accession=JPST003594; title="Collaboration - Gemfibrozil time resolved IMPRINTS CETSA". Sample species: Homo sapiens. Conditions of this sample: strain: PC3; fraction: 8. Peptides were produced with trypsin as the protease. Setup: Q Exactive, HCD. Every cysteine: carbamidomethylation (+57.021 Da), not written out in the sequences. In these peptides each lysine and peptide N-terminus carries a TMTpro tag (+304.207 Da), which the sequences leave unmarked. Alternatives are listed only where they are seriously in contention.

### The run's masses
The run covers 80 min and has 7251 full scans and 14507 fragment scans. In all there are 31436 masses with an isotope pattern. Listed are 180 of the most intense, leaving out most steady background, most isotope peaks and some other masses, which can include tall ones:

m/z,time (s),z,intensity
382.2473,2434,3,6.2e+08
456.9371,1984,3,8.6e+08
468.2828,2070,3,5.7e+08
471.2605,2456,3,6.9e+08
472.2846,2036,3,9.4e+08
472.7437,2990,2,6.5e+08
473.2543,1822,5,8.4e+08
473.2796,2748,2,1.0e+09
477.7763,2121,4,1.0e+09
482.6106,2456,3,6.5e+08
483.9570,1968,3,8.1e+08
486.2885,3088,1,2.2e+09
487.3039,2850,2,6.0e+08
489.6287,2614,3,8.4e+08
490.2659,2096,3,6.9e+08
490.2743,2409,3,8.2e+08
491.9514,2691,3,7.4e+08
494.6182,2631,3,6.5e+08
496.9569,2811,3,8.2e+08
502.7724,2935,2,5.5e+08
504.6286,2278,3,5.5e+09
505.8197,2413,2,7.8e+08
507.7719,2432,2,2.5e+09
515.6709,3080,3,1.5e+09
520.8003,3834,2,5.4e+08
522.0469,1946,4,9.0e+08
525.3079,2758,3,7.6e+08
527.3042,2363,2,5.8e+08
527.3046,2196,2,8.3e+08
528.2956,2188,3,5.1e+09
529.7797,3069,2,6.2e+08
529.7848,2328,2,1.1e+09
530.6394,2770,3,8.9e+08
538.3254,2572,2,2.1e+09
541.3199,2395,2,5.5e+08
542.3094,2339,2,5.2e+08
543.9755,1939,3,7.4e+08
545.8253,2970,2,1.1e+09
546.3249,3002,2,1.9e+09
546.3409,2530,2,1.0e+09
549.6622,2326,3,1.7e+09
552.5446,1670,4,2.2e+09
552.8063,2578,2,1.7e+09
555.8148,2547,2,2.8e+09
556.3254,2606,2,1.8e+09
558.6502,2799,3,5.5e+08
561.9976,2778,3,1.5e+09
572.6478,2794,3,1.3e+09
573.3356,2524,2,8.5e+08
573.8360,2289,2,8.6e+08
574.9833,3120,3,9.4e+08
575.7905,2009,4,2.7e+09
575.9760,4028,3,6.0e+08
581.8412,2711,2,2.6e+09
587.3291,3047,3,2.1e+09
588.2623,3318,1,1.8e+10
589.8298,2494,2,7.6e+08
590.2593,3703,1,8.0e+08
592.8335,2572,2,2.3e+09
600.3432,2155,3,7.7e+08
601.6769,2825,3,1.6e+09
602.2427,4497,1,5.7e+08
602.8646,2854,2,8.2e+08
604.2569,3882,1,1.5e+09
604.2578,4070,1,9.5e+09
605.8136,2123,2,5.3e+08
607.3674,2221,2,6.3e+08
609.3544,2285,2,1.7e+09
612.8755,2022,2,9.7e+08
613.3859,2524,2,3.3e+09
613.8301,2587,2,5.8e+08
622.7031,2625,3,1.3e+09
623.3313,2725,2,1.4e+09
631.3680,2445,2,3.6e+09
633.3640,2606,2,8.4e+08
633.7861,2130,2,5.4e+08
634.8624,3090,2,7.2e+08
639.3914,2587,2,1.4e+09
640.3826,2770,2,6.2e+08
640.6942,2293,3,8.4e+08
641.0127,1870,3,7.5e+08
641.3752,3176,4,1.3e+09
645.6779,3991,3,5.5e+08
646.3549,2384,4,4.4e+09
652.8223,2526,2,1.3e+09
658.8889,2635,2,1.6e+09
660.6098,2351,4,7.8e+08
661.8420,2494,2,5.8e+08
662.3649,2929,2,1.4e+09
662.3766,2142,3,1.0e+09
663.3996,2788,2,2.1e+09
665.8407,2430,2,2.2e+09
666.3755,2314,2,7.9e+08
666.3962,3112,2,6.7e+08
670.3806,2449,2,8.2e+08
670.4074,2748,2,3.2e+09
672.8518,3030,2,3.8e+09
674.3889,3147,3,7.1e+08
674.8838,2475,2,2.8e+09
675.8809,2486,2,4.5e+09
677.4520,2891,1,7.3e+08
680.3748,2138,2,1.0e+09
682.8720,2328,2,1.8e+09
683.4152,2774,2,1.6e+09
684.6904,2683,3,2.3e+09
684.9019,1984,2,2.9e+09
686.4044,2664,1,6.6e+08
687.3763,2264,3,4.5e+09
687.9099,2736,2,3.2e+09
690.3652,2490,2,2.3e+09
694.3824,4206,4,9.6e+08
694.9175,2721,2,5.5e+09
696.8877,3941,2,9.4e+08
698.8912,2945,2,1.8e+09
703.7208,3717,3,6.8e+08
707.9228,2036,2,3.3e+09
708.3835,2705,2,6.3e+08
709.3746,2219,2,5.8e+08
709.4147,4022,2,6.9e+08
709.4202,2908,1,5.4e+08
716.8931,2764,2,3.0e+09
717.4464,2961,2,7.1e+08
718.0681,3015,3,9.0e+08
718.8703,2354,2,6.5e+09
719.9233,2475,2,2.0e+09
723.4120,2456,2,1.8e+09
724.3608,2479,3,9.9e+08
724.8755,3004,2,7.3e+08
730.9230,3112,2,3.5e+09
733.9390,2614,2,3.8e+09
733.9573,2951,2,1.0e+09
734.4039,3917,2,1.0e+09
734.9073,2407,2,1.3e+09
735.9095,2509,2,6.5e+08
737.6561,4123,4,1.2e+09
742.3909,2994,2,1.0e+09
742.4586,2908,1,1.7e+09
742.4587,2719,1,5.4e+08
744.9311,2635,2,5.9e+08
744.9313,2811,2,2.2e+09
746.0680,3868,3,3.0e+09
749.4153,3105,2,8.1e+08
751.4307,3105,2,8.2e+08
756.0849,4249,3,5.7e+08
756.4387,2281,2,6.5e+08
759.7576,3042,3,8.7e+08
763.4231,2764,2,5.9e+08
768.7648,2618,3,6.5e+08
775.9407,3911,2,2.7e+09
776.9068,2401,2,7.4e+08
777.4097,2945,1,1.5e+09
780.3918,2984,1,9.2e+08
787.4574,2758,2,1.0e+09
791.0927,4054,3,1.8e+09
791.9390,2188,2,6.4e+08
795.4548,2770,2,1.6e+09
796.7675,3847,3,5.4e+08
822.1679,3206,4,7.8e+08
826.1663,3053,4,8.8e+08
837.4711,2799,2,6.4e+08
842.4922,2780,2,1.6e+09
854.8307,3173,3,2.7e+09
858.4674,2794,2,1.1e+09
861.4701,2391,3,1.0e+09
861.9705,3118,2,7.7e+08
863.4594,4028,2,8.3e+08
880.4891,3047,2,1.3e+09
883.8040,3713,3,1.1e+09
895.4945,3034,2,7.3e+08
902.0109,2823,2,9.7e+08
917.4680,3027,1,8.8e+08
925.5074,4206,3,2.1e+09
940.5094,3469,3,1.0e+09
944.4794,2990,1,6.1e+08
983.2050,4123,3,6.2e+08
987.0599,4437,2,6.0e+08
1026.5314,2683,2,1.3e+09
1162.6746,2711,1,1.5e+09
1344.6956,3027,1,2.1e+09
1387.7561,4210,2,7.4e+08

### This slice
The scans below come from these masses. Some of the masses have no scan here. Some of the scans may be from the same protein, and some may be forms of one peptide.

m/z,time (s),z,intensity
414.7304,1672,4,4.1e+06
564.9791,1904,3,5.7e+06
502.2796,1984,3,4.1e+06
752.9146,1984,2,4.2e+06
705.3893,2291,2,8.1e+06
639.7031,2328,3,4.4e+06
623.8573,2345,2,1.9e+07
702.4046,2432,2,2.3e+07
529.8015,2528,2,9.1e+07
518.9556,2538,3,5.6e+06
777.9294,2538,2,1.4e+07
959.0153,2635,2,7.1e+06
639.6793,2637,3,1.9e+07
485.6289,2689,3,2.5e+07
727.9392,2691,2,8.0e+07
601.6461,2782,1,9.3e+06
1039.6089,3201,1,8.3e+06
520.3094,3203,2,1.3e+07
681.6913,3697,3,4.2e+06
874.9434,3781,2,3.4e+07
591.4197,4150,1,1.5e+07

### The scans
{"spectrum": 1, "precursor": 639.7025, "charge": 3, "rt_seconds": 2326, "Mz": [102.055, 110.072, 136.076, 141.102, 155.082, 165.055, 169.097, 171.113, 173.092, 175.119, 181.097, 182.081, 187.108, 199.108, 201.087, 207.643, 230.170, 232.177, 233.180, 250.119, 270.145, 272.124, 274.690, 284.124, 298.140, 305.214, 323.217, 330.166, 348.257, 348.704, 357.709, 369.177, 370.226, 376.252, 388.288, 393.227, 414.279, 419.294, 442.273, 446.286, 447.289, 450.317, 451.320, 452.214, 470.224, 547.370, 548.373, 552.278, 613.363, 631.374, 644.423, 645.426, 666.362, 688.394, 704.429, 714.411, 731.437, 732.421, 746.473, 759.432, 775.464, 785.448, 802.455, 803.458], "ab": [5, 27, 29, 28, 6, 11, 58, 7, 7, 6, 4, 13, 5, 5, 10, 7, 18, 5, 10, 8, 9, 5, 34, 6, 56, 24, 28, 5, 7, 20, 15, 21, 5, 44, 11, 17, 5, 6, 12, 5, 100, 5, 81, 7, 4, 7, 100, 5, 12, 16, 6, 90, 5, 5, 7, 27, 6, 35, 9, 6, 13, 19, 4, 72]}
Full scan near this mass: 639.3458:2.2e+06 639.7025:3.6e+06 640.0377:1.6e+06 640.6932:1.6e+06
Explained peaks:
548.373 y2
447.289 b2
645.426 y3
451.320 y1
803.458 b6
169.097 int. AP
298.140 int. PAE
376.252 b1
732.421 b5
274.690 y2++
141.102 int. AP-CO
323.217 y3++
714.411 b5-H2O
305.214 whole tag
369.177 int. APAE
785.448 b6-H2O
631.374 b4
775.464 a6
613.363 b4-H2O
201.087 int. AE
270.145 int. TAP
746.473 y4
173.092 int. TA
348.257 a1
171.113 int. TP-CO
704.429 a5
419.294 a2
155.082 int. TA-H2O
102.055 immonium E
199.108 int. TP
272.124 int. AEA
181.097 int. TP-H2O
470.224 int. PAEAT
Match: AAPSTAPAEATPPK, probability 99%

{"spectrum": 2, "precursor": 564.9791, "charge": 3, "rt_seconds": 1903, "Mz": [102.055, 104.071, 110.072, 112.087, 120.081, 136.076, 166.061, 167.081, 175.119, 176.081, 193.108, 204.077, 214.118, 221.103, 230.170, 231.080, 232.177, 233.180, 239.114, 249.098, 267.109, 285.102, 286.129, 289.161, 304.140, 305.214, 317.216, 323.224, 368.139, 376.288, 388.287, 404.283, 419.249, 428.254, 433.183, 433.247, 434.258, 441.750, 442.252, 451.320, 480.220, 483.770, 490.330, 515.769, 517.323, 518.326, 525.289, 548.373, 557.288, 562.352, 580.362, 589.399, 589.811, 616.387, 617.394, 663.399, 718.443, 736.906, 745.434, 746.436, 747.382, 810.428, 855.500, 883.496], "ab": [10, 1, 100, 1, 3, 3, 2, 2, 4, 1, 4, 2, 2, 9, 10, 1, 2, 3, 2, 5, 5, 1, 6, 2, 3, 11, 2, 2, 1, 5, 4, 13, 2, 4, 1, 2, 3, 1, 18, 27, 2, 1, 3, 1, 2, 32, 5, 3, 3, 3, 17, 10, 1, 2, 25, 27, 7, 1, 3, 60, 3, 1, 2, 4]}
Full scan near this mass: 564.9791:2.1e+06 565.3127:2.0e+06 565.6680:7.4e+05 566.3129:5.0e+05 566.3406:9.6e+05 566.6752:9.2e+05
Explained peaks:
110.072 immonium H
746.436 b4
518.326 b2
663.399 y3
451.320 y1
617.394 b3
442.252 b5++
580.362 y2
404.283 b1
305.214 whole tag
589.399 a3
102.055 immonium E
718.443 a4
267.109 int. EH
376.288 a1
249.098 int. EH-H2O
883.496 b5
562.352 y2-H2O
557.288 b7++
490.330 a2
433.247 b5-H2O++
239.114 int. EH-CO
855.500 a5
480.220 int. NVEH
214.118 int. NV
285.102 int. HM[+15.9949]
810.428 y4
368.139 int. HM[+15.9949]T[-18.0106]
231.080 int. M[+15.9949]T[-18.0106]
515.769 b6++
Match: VNVEHM[+15.9949]T[-18.0106]EK, probability 90%

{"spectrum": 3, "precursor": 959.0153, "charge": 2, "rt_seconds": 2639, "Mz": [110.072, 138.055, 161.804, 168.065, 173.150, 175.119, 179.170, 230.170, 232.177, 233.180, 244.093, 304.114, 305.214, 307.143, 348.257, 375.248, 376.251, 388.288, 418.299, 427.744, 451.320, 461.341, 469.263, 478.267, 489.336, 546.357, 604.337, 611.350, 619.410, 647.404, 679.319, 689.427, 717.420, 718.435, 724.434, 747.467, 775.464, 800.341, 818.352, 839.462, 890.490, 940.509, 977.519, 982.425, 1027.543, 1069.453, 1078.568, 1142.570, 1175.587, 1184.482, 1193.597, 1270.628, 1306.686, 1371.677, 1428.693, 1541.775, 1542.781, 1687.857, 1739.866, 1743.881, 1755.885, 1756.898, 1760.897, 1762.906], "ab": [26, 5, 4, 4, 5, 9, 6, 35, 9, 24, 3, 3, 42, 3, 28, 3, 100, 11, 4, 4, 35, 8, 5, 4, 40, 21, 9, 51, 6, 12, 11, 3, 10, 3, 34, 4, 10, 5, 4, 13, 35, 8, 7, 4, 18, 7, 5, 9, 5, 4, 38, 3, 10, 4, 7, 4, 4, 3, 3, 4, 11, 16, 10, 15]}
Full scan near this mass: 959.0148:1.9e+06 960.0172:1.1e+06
Explained peaks:
376.251 b1
611.350 y2
305.214 whole tag
489.336 b2
1193.597 b9
451.320 y1
890.490 b6
724.434 y3
348.257 a1
546.357 b3
1027.543 y6
839.462 y4
647.404 b4
775.464 b5
1306.686 b10
1142.570 y7
461.341 a2
940.509 y5
977.519 b7
1428.693 y10
619.410 a4
1078.568 b8
1175.587 b9-H2O
747.467 a5
1542.781 y11 isotope
1541.775 y11
1371.677 y9
244.093 int. QD
304.114 int. DST
1270.628 y8
Match: ALGTQDSTDICK, probability 99%

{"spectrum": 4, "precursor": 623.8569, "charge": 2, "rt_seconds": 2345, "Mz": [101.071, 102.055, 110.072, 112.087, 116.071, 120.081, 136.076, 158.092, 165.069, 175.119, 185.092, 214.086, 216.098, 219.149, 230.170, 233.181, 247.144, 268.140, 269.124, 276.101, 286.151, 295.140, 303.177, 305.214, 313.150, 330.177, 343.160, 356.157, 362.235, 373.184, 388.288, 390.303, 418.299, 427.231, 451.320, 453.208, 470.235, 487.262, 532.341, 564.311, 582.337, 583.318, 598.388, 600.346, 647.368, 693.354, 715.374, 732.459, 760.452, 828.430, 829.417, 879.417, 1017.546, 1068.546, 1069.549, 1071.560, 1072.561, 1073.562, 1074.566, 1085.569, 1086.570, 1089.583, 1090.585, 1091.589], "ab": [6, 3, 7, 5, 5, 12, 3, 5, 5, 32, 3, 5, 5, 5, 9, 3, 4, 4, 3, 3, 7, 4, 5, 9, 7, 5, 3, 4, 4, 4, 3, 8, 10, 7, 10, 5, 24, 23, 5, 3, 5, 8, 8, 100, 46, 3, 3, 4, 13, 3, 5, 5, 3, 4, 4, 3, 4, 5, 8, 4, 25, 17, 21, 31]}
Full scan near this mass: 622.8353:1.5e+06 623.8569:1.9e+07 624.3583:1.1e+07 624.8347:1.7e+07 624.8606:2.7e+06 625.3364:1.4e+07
Explained peaks:
600.346 y5
647.368 b3
175.119 y1
470.235 y4-NH3
487.262 y4
760.452 b4
418.299 b1
305.214 whole tag
390.303 a1
583.318 y5-NH3
286.151 y2-NH3
313.150 int. PSQ
101.071 immonium Q
582.337 y5-H2O
303.177 y2
532.341 b2
216.098 int. SQ
158.092 y1-NH3
829.417 y7
112.087 immonium R-NH3
295.140 int. PSQ-H2O
732.459 a4
373.184 y3-NH3
715.374 y6
343.160 int. NDL
185.092 int. PS
Match: LNDLPSQR, probability 99%

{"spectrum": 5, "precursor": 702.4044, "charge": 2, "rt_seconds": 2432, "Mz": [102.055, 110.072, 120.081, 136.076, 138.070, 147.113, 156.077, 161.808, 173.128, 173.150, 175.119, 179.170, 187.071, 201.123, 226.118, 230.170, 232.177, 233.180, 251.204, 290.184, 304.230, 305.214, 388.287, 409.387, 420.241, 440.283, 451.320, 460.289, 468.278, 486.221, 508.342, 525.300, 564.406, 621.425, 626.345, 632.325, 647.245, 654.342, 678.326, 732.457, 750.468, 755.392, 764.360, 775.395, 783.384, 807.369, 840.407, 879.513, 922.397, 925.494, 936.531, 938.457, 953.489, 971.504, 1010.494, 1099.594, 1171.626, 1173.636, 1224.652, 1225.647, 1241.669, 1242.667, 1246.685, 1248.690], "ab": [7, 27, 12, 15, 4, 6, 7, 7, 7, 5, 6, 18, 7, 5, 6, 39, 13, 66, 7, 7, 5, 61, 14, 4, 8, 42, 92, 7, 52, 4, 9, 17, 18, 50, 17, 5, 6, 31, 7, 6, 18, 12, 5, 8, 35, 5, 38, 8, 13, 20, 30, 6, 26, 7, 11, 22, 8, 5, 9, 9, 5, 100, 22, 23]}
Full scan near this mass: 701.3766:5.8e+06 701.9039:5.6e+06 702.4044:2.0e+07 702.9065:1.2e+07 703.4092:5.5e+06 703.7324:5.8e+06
Explained peaks:
451.320 y1
305.214 whole tag
468.278 b1
621.425 y3
440.283 a1
840.407 b5
783.384 b4
654.342 b3
936.531 y6
953.489 b6
925.494 a6
564.406 y2
750.468 y4
525.300 b2
626.345 a3
136.076 immonium Y
755.392 a4
879.513 y5
102.055 immonium E
187.071 int. GE
732.457 y4-H2O
Match: YGEEGLK, probability 99%

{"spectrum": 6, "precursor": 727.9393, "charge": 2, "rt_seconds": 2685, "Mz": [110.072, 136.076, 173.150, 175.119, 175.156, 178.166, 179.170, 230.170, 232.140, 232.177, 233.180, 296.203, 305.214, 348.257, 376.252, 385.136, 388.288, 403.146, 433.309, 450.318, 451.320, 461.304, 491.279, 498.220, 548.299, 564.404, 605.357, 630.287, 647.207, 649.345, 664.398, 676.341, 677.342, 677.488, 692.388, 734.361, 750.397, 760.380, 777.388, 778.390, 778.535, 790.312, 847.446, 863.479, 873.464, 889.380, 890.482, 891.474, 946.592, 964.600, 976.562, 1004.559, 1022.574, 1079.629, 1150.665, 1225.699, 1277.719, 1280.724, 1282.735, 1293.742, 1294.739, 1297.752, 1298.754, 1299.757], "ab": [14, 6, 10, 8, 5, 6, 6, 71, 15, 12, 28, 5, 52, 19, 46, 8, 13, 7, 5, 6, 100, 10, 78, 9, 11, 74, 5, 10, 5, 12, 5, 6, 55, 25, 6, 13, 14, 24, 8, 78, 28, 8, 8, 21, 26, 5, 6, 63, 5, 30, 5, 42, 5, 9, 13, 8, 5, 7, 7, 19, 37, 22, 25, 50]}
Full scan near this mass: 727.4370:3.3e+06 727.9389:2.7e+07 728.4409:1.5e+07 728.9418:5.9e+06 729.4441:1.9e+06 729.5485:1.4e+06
Explained peaks:
451.320 y1
491.279 b2
778.390 b5
564.404 y2
891.474 b6
677.342 b4
305.214 whole tag
376.252 b1
1004.559 b7
964.600 y6
778.535 y4
873.464 b6-H2O
677.488 y3
760.380 b5-H2O
863.479 a6
348.257 a1
750.397 a5
649.345 a4
548.299 b3
1079.629 y7
403.146 int. DGET
946.592 y6-H2O
976.562 a7
433.309 y1-H2O
Match: ADGETILK, probability 99%

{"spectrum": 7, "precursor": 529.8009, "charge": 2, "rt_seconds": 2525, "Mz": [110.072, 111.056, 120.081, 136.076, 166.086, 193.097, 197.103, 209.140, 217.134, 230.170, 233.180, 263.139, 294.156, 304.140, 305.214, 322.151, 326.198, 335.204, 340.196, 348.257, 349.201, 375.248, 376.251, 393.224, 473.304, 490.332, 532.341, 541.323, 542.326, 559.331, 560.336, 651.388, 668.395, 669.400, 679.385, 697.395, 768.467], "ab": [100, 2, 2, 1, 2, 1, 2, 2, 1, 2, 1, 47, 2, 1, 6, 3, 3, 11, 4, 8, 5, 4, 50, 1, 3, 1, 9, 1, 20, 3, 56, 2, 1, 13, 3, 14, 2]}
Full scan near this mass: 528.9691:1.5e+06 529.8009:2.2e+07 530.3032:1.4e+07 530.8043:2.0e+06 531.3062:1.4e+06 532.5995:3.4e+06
Explained peaks:
110.072 immonium H
560.336 b3
376.251 b1
263.139 y2
542.326 b3-H2O
697.395 b4
669.400 a4
532.341 a3
348.257 a1
305.214 whole tag
349.201 b4++
340.196 b4-H2O++
679.385 b4-H2O
473.304 b2
322.151 int. PSH
120.081 immonium F
166.086 y1
304.140 int. PSH-H2O
Match: APSHVPF, probability 98%

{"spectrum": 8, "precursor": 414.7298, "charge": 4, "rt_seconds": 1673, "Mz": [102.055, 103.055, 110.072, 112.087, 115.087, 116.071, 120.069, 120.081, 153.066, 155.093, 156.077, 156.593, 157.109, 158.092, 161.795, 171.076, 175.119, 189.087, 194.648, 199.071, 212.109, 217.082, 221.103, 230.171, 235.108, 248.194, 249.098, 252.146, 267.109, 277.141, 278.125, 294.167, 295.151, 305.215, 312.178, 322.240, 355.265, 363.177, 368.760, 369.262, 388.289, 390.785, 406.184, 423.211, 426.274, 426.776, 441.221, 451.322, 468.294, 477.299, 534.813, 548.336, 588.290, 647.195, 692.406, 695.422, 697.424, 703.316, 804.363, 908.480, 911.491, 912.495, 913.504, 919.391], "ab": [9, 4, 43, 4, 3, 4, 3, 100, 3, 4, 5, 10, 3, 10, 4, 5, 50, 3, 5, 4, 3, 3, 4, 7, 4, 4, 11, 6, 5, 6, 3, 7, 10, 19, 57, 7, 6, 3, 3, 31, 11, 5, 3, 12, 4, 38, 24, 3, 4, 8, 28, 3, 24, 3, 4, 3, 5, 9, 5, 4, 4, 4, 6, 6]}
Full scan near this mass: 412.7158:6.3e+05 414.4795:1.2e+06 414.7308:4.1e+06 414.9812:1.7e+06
Explained peaks:
120.081 immonium F
312.178 y2
175.119 y1
110.072 immonium H
426.776 b2++
369.262 b1++
534.813 b4++
441.221 y3
588.290 y4
305.215 whole tag
423.211 y3-H2O
249.098 int. EH-H2O
158.092 y1-NH3
156.593 y2++
295.151 y2-NH3
703.316 y5
102.055 immonium E
477.299 b3++
294.167 y2-H2O
919.391 y7
804.363 y6
267.109 int. EH
112.087 immonium R-NH3
468.294 b3-H2O++
235.108 y5+++
199.071 int. DT-H2O
157.109 y1-H2O
189.087 int. DT-CO
212.109 y3-H2O++
217.082 int. DT
Match: KDTDFEHR, probability 99%

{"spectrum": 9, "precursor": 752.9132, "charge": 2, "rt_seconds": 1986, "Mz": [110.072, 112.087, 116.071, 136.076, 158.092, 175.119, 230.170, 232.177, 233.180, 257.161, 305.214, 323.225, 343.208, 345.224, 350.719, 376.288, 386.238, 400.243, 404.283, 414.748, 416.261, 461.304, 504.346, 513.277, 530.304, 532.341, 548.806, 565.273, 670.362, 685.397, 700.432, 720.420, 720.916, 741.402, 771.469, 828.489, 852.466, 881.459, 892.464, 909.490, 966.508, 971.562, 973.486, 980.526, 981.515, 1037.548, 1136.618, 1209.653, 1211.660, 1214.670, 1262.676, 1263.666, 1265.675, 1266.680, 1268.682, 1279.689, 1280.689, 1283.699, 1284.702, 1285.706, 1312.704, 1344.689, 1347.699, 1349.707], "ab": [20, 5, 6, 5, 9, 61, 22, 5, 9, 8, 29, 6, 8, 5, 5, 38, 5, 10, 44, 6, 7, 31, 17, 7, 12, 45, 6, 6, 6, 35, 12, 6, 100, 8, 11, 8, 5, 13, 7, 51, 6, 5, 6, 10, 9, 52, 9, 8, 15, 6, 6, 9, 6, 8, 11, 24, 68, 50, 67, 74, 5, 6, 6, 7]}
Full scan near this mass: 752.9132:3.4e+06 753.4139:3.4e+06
Explained peaks:
720.916 precursor-CH4SO++
175.119 y1
1037.548 y12-CH4SO
909.490 y10-CH4SO
532.341 b3
404.283 b1
376.288 a1
461.304 b2
305.214 whole tag
504.346 a3
700.432 b5
530.304 y5
771.469 b6
980.526 y11-CH4SO
158.092 y1-NH3
741.402 y8-CH4SO
828.489 b7
257.161 y2-NH3
416.261 y4
513.277 y5-NH3
973.486 y10
670.362 y7-CH4SO
112.087 immonium R-NH3
345.224 y3
1312.704 b12-H2O
Match: VGAPAAGM[+15.9949]NAAVR, probability 99%

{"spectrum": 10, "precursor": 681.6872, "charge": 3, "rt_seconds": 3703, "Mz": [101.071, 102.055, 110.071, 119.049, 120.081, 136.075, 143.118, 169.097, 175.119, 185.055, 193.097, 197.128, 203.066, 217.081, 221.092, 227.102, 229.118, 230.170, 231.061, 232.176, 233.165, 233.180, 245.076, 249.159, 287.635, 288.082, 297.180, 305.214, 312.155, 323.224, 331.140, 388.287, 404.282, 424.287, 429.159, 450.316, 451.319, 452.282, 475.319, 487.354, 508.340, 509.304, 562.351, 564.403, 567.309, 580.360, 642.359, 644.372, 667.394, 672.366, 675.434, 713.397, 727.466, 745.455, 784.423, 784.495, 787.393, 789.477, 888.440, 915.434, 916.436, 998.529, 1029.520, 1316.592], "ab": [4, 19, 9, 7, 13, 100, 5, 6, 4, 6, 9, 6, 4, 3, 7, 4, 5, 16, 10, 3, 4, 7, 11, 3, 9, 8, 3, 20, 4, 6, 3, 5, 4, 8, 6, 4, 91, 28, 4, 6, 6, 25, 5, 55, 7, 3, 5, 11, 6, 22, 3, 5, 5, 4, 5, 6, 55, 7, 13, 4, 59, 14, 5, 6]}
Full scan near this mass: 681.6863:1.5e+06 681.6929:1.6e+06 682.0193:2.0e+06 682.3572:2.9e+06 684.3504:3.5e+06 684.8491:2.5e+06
Explained peaks:
136.075 immonium Y
451.319 y1
916.436 b5
564.403 y2
787.393 b4
452.282 b1
509.304 b2
672.366 b3
305.214 whole tag
102.055 immonium E
120.081 immonium F
888.440 a5
245.076 int. DE
644.372 a3
231.061 int. DN[+0.9840]
193.097 int. GY-CO
424.287 a1
288.082 int. DN[+0.9840]G
221.092 int. GY
1316.592 b9
1029.520 b6
229.118 int. ID
727.466 y3
203.066 int. DN[+0.9840]-CO
217.081 int. DE-CO
Match: FGYDEIDN[+0.9840]GYLK, probability 95%

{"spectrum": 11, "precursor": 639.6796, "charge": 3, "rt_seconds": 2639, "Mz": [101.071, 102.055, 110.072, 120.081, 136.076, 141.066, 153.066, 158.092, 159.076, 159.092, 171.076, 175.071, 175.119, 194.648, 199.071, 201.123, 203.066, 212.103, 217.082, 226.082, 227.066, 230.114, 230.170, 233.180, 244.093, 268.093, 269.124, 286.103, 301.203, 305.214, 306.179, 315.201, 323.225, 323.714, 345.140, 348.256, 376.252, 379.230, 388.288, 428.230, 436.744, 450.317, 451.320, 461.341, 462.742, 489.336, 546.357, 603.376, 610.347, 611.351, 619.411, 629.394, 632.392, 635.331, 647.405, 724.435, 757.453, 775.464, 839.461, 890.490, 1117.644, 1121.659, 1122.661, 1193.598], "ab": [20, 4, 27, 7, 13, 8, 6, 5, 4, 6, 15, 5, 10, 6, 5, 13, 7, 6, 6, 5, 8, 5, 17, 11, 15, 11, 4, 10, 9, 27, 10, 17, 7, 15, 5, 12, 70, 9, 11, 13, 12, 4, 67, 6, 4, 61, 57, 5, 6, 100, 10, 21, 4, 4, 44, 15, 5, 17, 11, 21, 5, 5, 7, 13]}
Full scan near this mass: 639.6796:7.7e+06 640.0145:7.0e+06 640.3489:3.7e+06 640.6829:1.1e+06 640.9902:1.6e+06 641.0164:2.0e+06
Same neutral mass as scan 3, at another charge and at about the same time. The peaks in common include scan 3's b4, b5, b6, b9, y1, y2, y3 and y4.
Explained peaks:
611.351 y2
376.252 b1
451.320 y1
489.336 b2
546.357 b3
647.405 b4
305.214 whole tag
629.394 b4-H2O
890.490 b6
101.071 immonium Q
775.464 b5
724.435 y3
244.093 int. QD
1193.598 b9
348.256 a1
839.461 y4
306.179 y2++
619.411 a4
141.066 int. GT-H2O
203.066 int. DS
461.341 a2
217.082 int. TD
212.103 int. TQ-H2O
199.071 int. TD-H2O
345.140 int. TQD
230.114 int. TQ
175.071 int. DS-CO
757.453 b5-H2O
159.076 int. GT
Match: ALGTQDSTDICK, probability 99%

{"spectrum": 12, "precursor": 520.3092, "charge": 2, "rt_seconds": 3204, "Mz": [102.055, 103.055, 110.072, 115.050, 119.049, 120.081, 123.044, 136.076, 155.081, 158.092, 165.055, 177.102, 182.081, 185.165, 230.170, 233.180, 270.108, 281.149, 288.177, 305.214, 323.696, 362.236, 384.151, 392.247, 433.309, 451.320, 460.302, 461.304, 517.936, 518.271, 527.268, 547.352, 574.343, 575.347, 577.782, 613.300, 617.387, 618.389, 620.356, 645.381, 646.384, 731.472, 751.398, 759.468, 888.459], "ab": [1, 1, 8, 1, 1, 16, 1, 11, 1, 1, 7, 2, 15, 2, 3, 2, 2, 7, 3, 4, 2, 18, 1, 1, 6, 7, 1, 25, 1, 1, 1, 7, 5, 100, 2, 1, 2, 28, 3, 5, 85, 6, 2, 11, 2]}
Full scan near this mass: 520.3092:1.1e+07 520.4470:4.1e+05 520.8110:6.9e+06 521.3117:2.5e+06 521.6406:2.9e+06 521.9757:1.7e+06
Explained peaks:
575.347 b3
646.384 b4
618.389 a4
461.304 b2
362.236 b1
182.081 y1
136.076 immonium Y
759.468 b5
547.352 a3
281.149 y2
433.309 a2
731.472 a5
305.214 whole tag
Match: GVNAIVY, probability 99%

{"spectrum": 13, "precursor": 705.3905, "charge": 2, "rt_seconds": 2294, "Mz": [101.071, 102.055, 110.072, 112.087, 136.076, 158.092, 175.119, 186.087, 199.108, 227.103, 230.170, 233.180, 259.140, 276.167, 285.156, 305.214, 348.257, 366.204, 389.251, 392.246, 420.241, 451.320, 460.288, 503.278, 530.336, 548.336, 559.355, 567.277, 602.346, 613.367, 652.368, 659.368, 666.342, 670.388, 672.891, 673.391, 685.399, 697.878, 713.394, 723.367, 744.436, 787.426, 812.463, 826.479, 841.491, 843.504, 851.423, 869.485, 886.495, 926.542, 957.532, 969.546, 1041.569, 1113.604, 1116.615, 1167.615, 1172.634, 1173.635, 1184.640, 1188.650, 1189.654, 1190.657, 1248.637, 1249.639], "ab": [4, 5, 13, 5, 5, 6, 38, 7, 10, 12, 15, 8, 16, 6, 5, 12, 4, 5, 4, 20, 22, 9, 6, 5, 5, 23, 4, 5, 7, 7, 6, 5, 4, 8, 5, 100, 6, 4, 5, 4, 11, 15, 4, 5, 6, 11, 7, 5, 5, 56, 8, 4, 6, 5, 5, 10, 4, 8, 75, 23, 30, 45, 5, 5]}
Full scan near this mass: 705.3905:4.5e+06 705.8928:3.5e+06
Explained peaks:
673.391 precursor-CH4SO++
926.542 y9-CH4SO
175.119 y1
420.241 b1
392.246 a1
259.140 y2-NH3
787.426 b5-CH4SO
305.214 whole tag
744.436 y7
843.504 y8
670.388 y6-NH3
957.532 b7-CH4SO
602.346 b3-CH4SO
851.423 b5
460.288 y4
158.092 y1-NH3
276.167 y2
503.278 b2-CH4SO
886.495 b6-CH4SO
826.479 y8-NH3
112.087 immonium R-NH3
567.277 b2
285.156 int. VGQ
659.368 b4-CH4SO
723.367 b4
101.071 immonium Q
666.342 b3
559.355 y5
389.251 y3
Match: DM[+15.9949]VGQVAITR, probability 99%

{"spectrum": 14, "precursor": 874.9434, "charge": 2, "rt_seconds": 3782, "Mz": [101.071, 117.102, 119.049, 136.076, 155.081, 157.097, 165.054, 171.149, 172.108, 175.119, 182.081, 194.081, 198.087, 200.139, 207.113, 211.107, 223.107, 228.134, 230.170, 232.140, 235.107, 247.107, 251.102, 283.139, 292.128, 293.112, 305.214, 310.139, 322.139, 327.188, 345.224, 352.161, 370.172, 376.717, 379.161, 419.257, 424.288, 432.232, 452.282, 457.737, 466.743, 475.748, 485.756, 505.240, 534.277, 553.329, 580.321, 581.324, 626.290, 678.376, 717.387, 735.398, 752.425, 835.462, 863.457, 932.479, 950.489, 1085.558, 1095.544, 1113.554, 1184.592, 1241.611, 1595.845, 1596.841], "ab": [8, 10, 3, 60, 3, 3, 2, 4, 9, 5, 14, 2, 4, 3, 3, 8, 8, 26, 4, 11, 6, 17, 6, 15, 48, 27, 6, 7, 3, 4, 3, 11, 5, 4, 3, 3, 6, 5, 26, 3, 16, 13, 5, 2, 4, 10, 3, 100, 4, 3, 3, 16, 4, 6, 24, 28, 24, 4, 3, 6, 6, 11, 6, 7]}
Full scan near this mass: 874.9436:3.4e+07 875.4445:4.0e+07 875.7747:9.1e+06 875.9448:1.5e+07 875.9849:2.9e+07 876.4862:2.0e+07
Explained peaks:
581.324 b2
136.076 immonium Y
292.128 y2-H2O
932.479 b6-H2O
293.112 y2-NH3
452.282 b1
228.134 int. VQ
863.457 b5
950.489 b6
735.398 b4
283.139 int. PGQ
182.081 y1
1241.611 b9
553.329 a2
101.071 immonium Q
223.107 int. SY-CO
310.139 y2
424.288 a1
305.214 whole tag
835.462 a5
1113.554 b7
251.102 int. SY
235.107 int. YA
1184.592 b8
370.172 int. PGQS
1085.558 a7
379.161 int. QSY
155.081 int. PG
207.113 int. YA-CO
678.376 b3
322.139 int. SYA
200.139 int. VQ-CO
1095.544 b7-H2O
157.097 int. GV
717.387 b4-H2O
Match: FEPGQSYAGVVQY, probability 99%

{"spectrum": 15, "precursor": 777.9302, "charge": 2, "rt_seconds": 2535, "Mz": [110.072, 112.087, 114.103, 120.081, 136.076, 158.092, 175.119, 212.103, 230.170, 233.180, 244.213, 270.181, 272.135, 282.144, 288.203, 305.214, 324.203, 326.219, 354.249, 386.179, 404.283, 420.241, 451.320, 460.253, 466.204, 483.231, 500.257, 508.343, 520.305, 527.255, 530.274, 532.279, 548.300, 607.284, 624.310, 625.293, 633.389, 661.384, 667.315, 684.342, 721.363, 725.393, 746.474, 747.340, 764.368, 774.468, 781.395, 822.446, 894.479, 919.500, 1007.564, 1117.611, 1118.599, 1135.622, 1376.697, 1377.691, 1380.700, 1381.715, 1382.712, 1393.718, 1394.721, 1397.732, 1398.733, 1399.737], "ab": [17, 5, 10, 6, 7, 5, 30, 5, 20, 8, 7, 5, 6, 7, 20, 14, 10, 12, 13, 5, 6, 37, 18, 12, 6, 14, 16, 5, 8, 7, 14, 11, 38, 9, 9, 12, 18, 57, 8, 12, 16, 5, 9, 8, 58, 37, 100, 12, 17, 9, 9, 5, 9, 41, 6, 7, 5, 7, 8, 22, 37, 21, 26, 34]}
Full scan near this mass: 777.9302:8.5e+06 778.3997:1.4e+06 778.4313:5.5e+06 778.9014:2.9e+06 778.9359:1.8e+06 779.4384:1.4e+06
Explained peaks:
781.395 y7
764.368 y7-NH3
661.384 b3
1135.622 y10
548.300 b2
420.241 b1
774.468 b4
175.119 y1
633.389 a3
894.479 y8
500.257 y4
305.214 whole tag
483.231 y4-NH3
684.342 y6
607.284 int. PPSPNN
1007.564 y9
1118.599 y10-NH3
746.474 a4
520.305 a2
667.315 y6-NH3
282.144 int. PPS
272.135 y2-NH3
1117.611 y10-H2O
386.179 y3-NH3
212.103 int. PN
112.087 immonium R-NH3
158.092 y1-NH3
Match: DQLLPPSPNNR, probability 99%

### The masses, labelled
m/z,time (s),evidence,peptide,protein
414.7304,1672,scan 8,KDTDFEHR,PFKL
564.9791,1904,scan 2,VNVEHM[+15.9949]T[-18.0106]EK,PFKL
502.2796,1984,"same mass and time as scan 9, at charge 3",VGAPAAGM[+15.9949]NAAVR,PFKL (or a close relative)
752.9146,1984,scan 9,VGAPAAGM[+15.9949]NAAVR,PFKL (or a close relative)
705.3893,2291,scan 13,DM[+15.9949]VGQVAITR,OGDH
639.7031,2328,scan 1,AAPSTAPAEATPPK,BAG3
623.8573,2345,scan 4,LNDLPSQR,ACOX1
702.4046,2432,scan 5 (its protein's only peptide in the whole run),YGEEGLK,DNAJB11 (or a close relative) (rests on one peptide)
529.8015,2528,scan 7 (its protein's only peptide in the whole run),APSHVPF,AIFM1 (rests on one peptide)
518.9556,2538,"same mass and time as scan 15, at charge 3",DQLLPPSPNNR,COL6A1
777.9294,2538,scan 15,DQLLPPSPNNR,COL6A1
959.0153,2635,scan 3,ALGTQDSTDICK,SNX6
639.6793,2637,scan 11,ALGTQDSTDICK,SNX6
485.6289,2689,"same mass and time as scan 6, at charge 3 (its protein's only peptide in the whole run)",ADGETILK,SMS (rests on one peptide)
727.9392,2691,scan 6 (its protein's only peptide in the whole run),ADGETILK,SMS (rests on one peptide)
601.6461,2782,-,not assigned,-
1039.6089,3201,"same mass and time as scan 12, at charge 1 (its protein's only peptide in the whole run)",GVNAIVY,ARL8B (rests on one peptide)
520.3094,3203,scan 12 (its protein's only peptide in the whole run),GVNAIVY,ARL8B (rests on one peptide)
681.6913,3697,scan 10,FGYDEIDN[+0.9840]GYLK,ACOX1
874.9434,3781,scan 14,FEPGQSYAGVVQY,COL6A1
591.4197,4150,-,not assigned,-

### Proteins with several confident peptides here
- Scans 2, 8 and 9: 3 peptides of ATP-dependent 6-phosphofructokinase, liver type (PFKL, P17858). These scans cover residues 407-419, 606-614 and 727-734 of its 780 residues. 1 of the peptides could also come from a close relative.
- Scans 4 and 10: 2 peptides of Peroxisomal acyl-coenzyme A oxidase 1 (ACOX1, Q15067). These scans cover residues 230-241 and 455-462 of its 660 residues.
- Scans 14 and 15: 2 peptides of Collagen alpha-1(VI) chain (COL6A1, P12109). These scans cover residues 653-665 and 712-722 of its 1028 residues.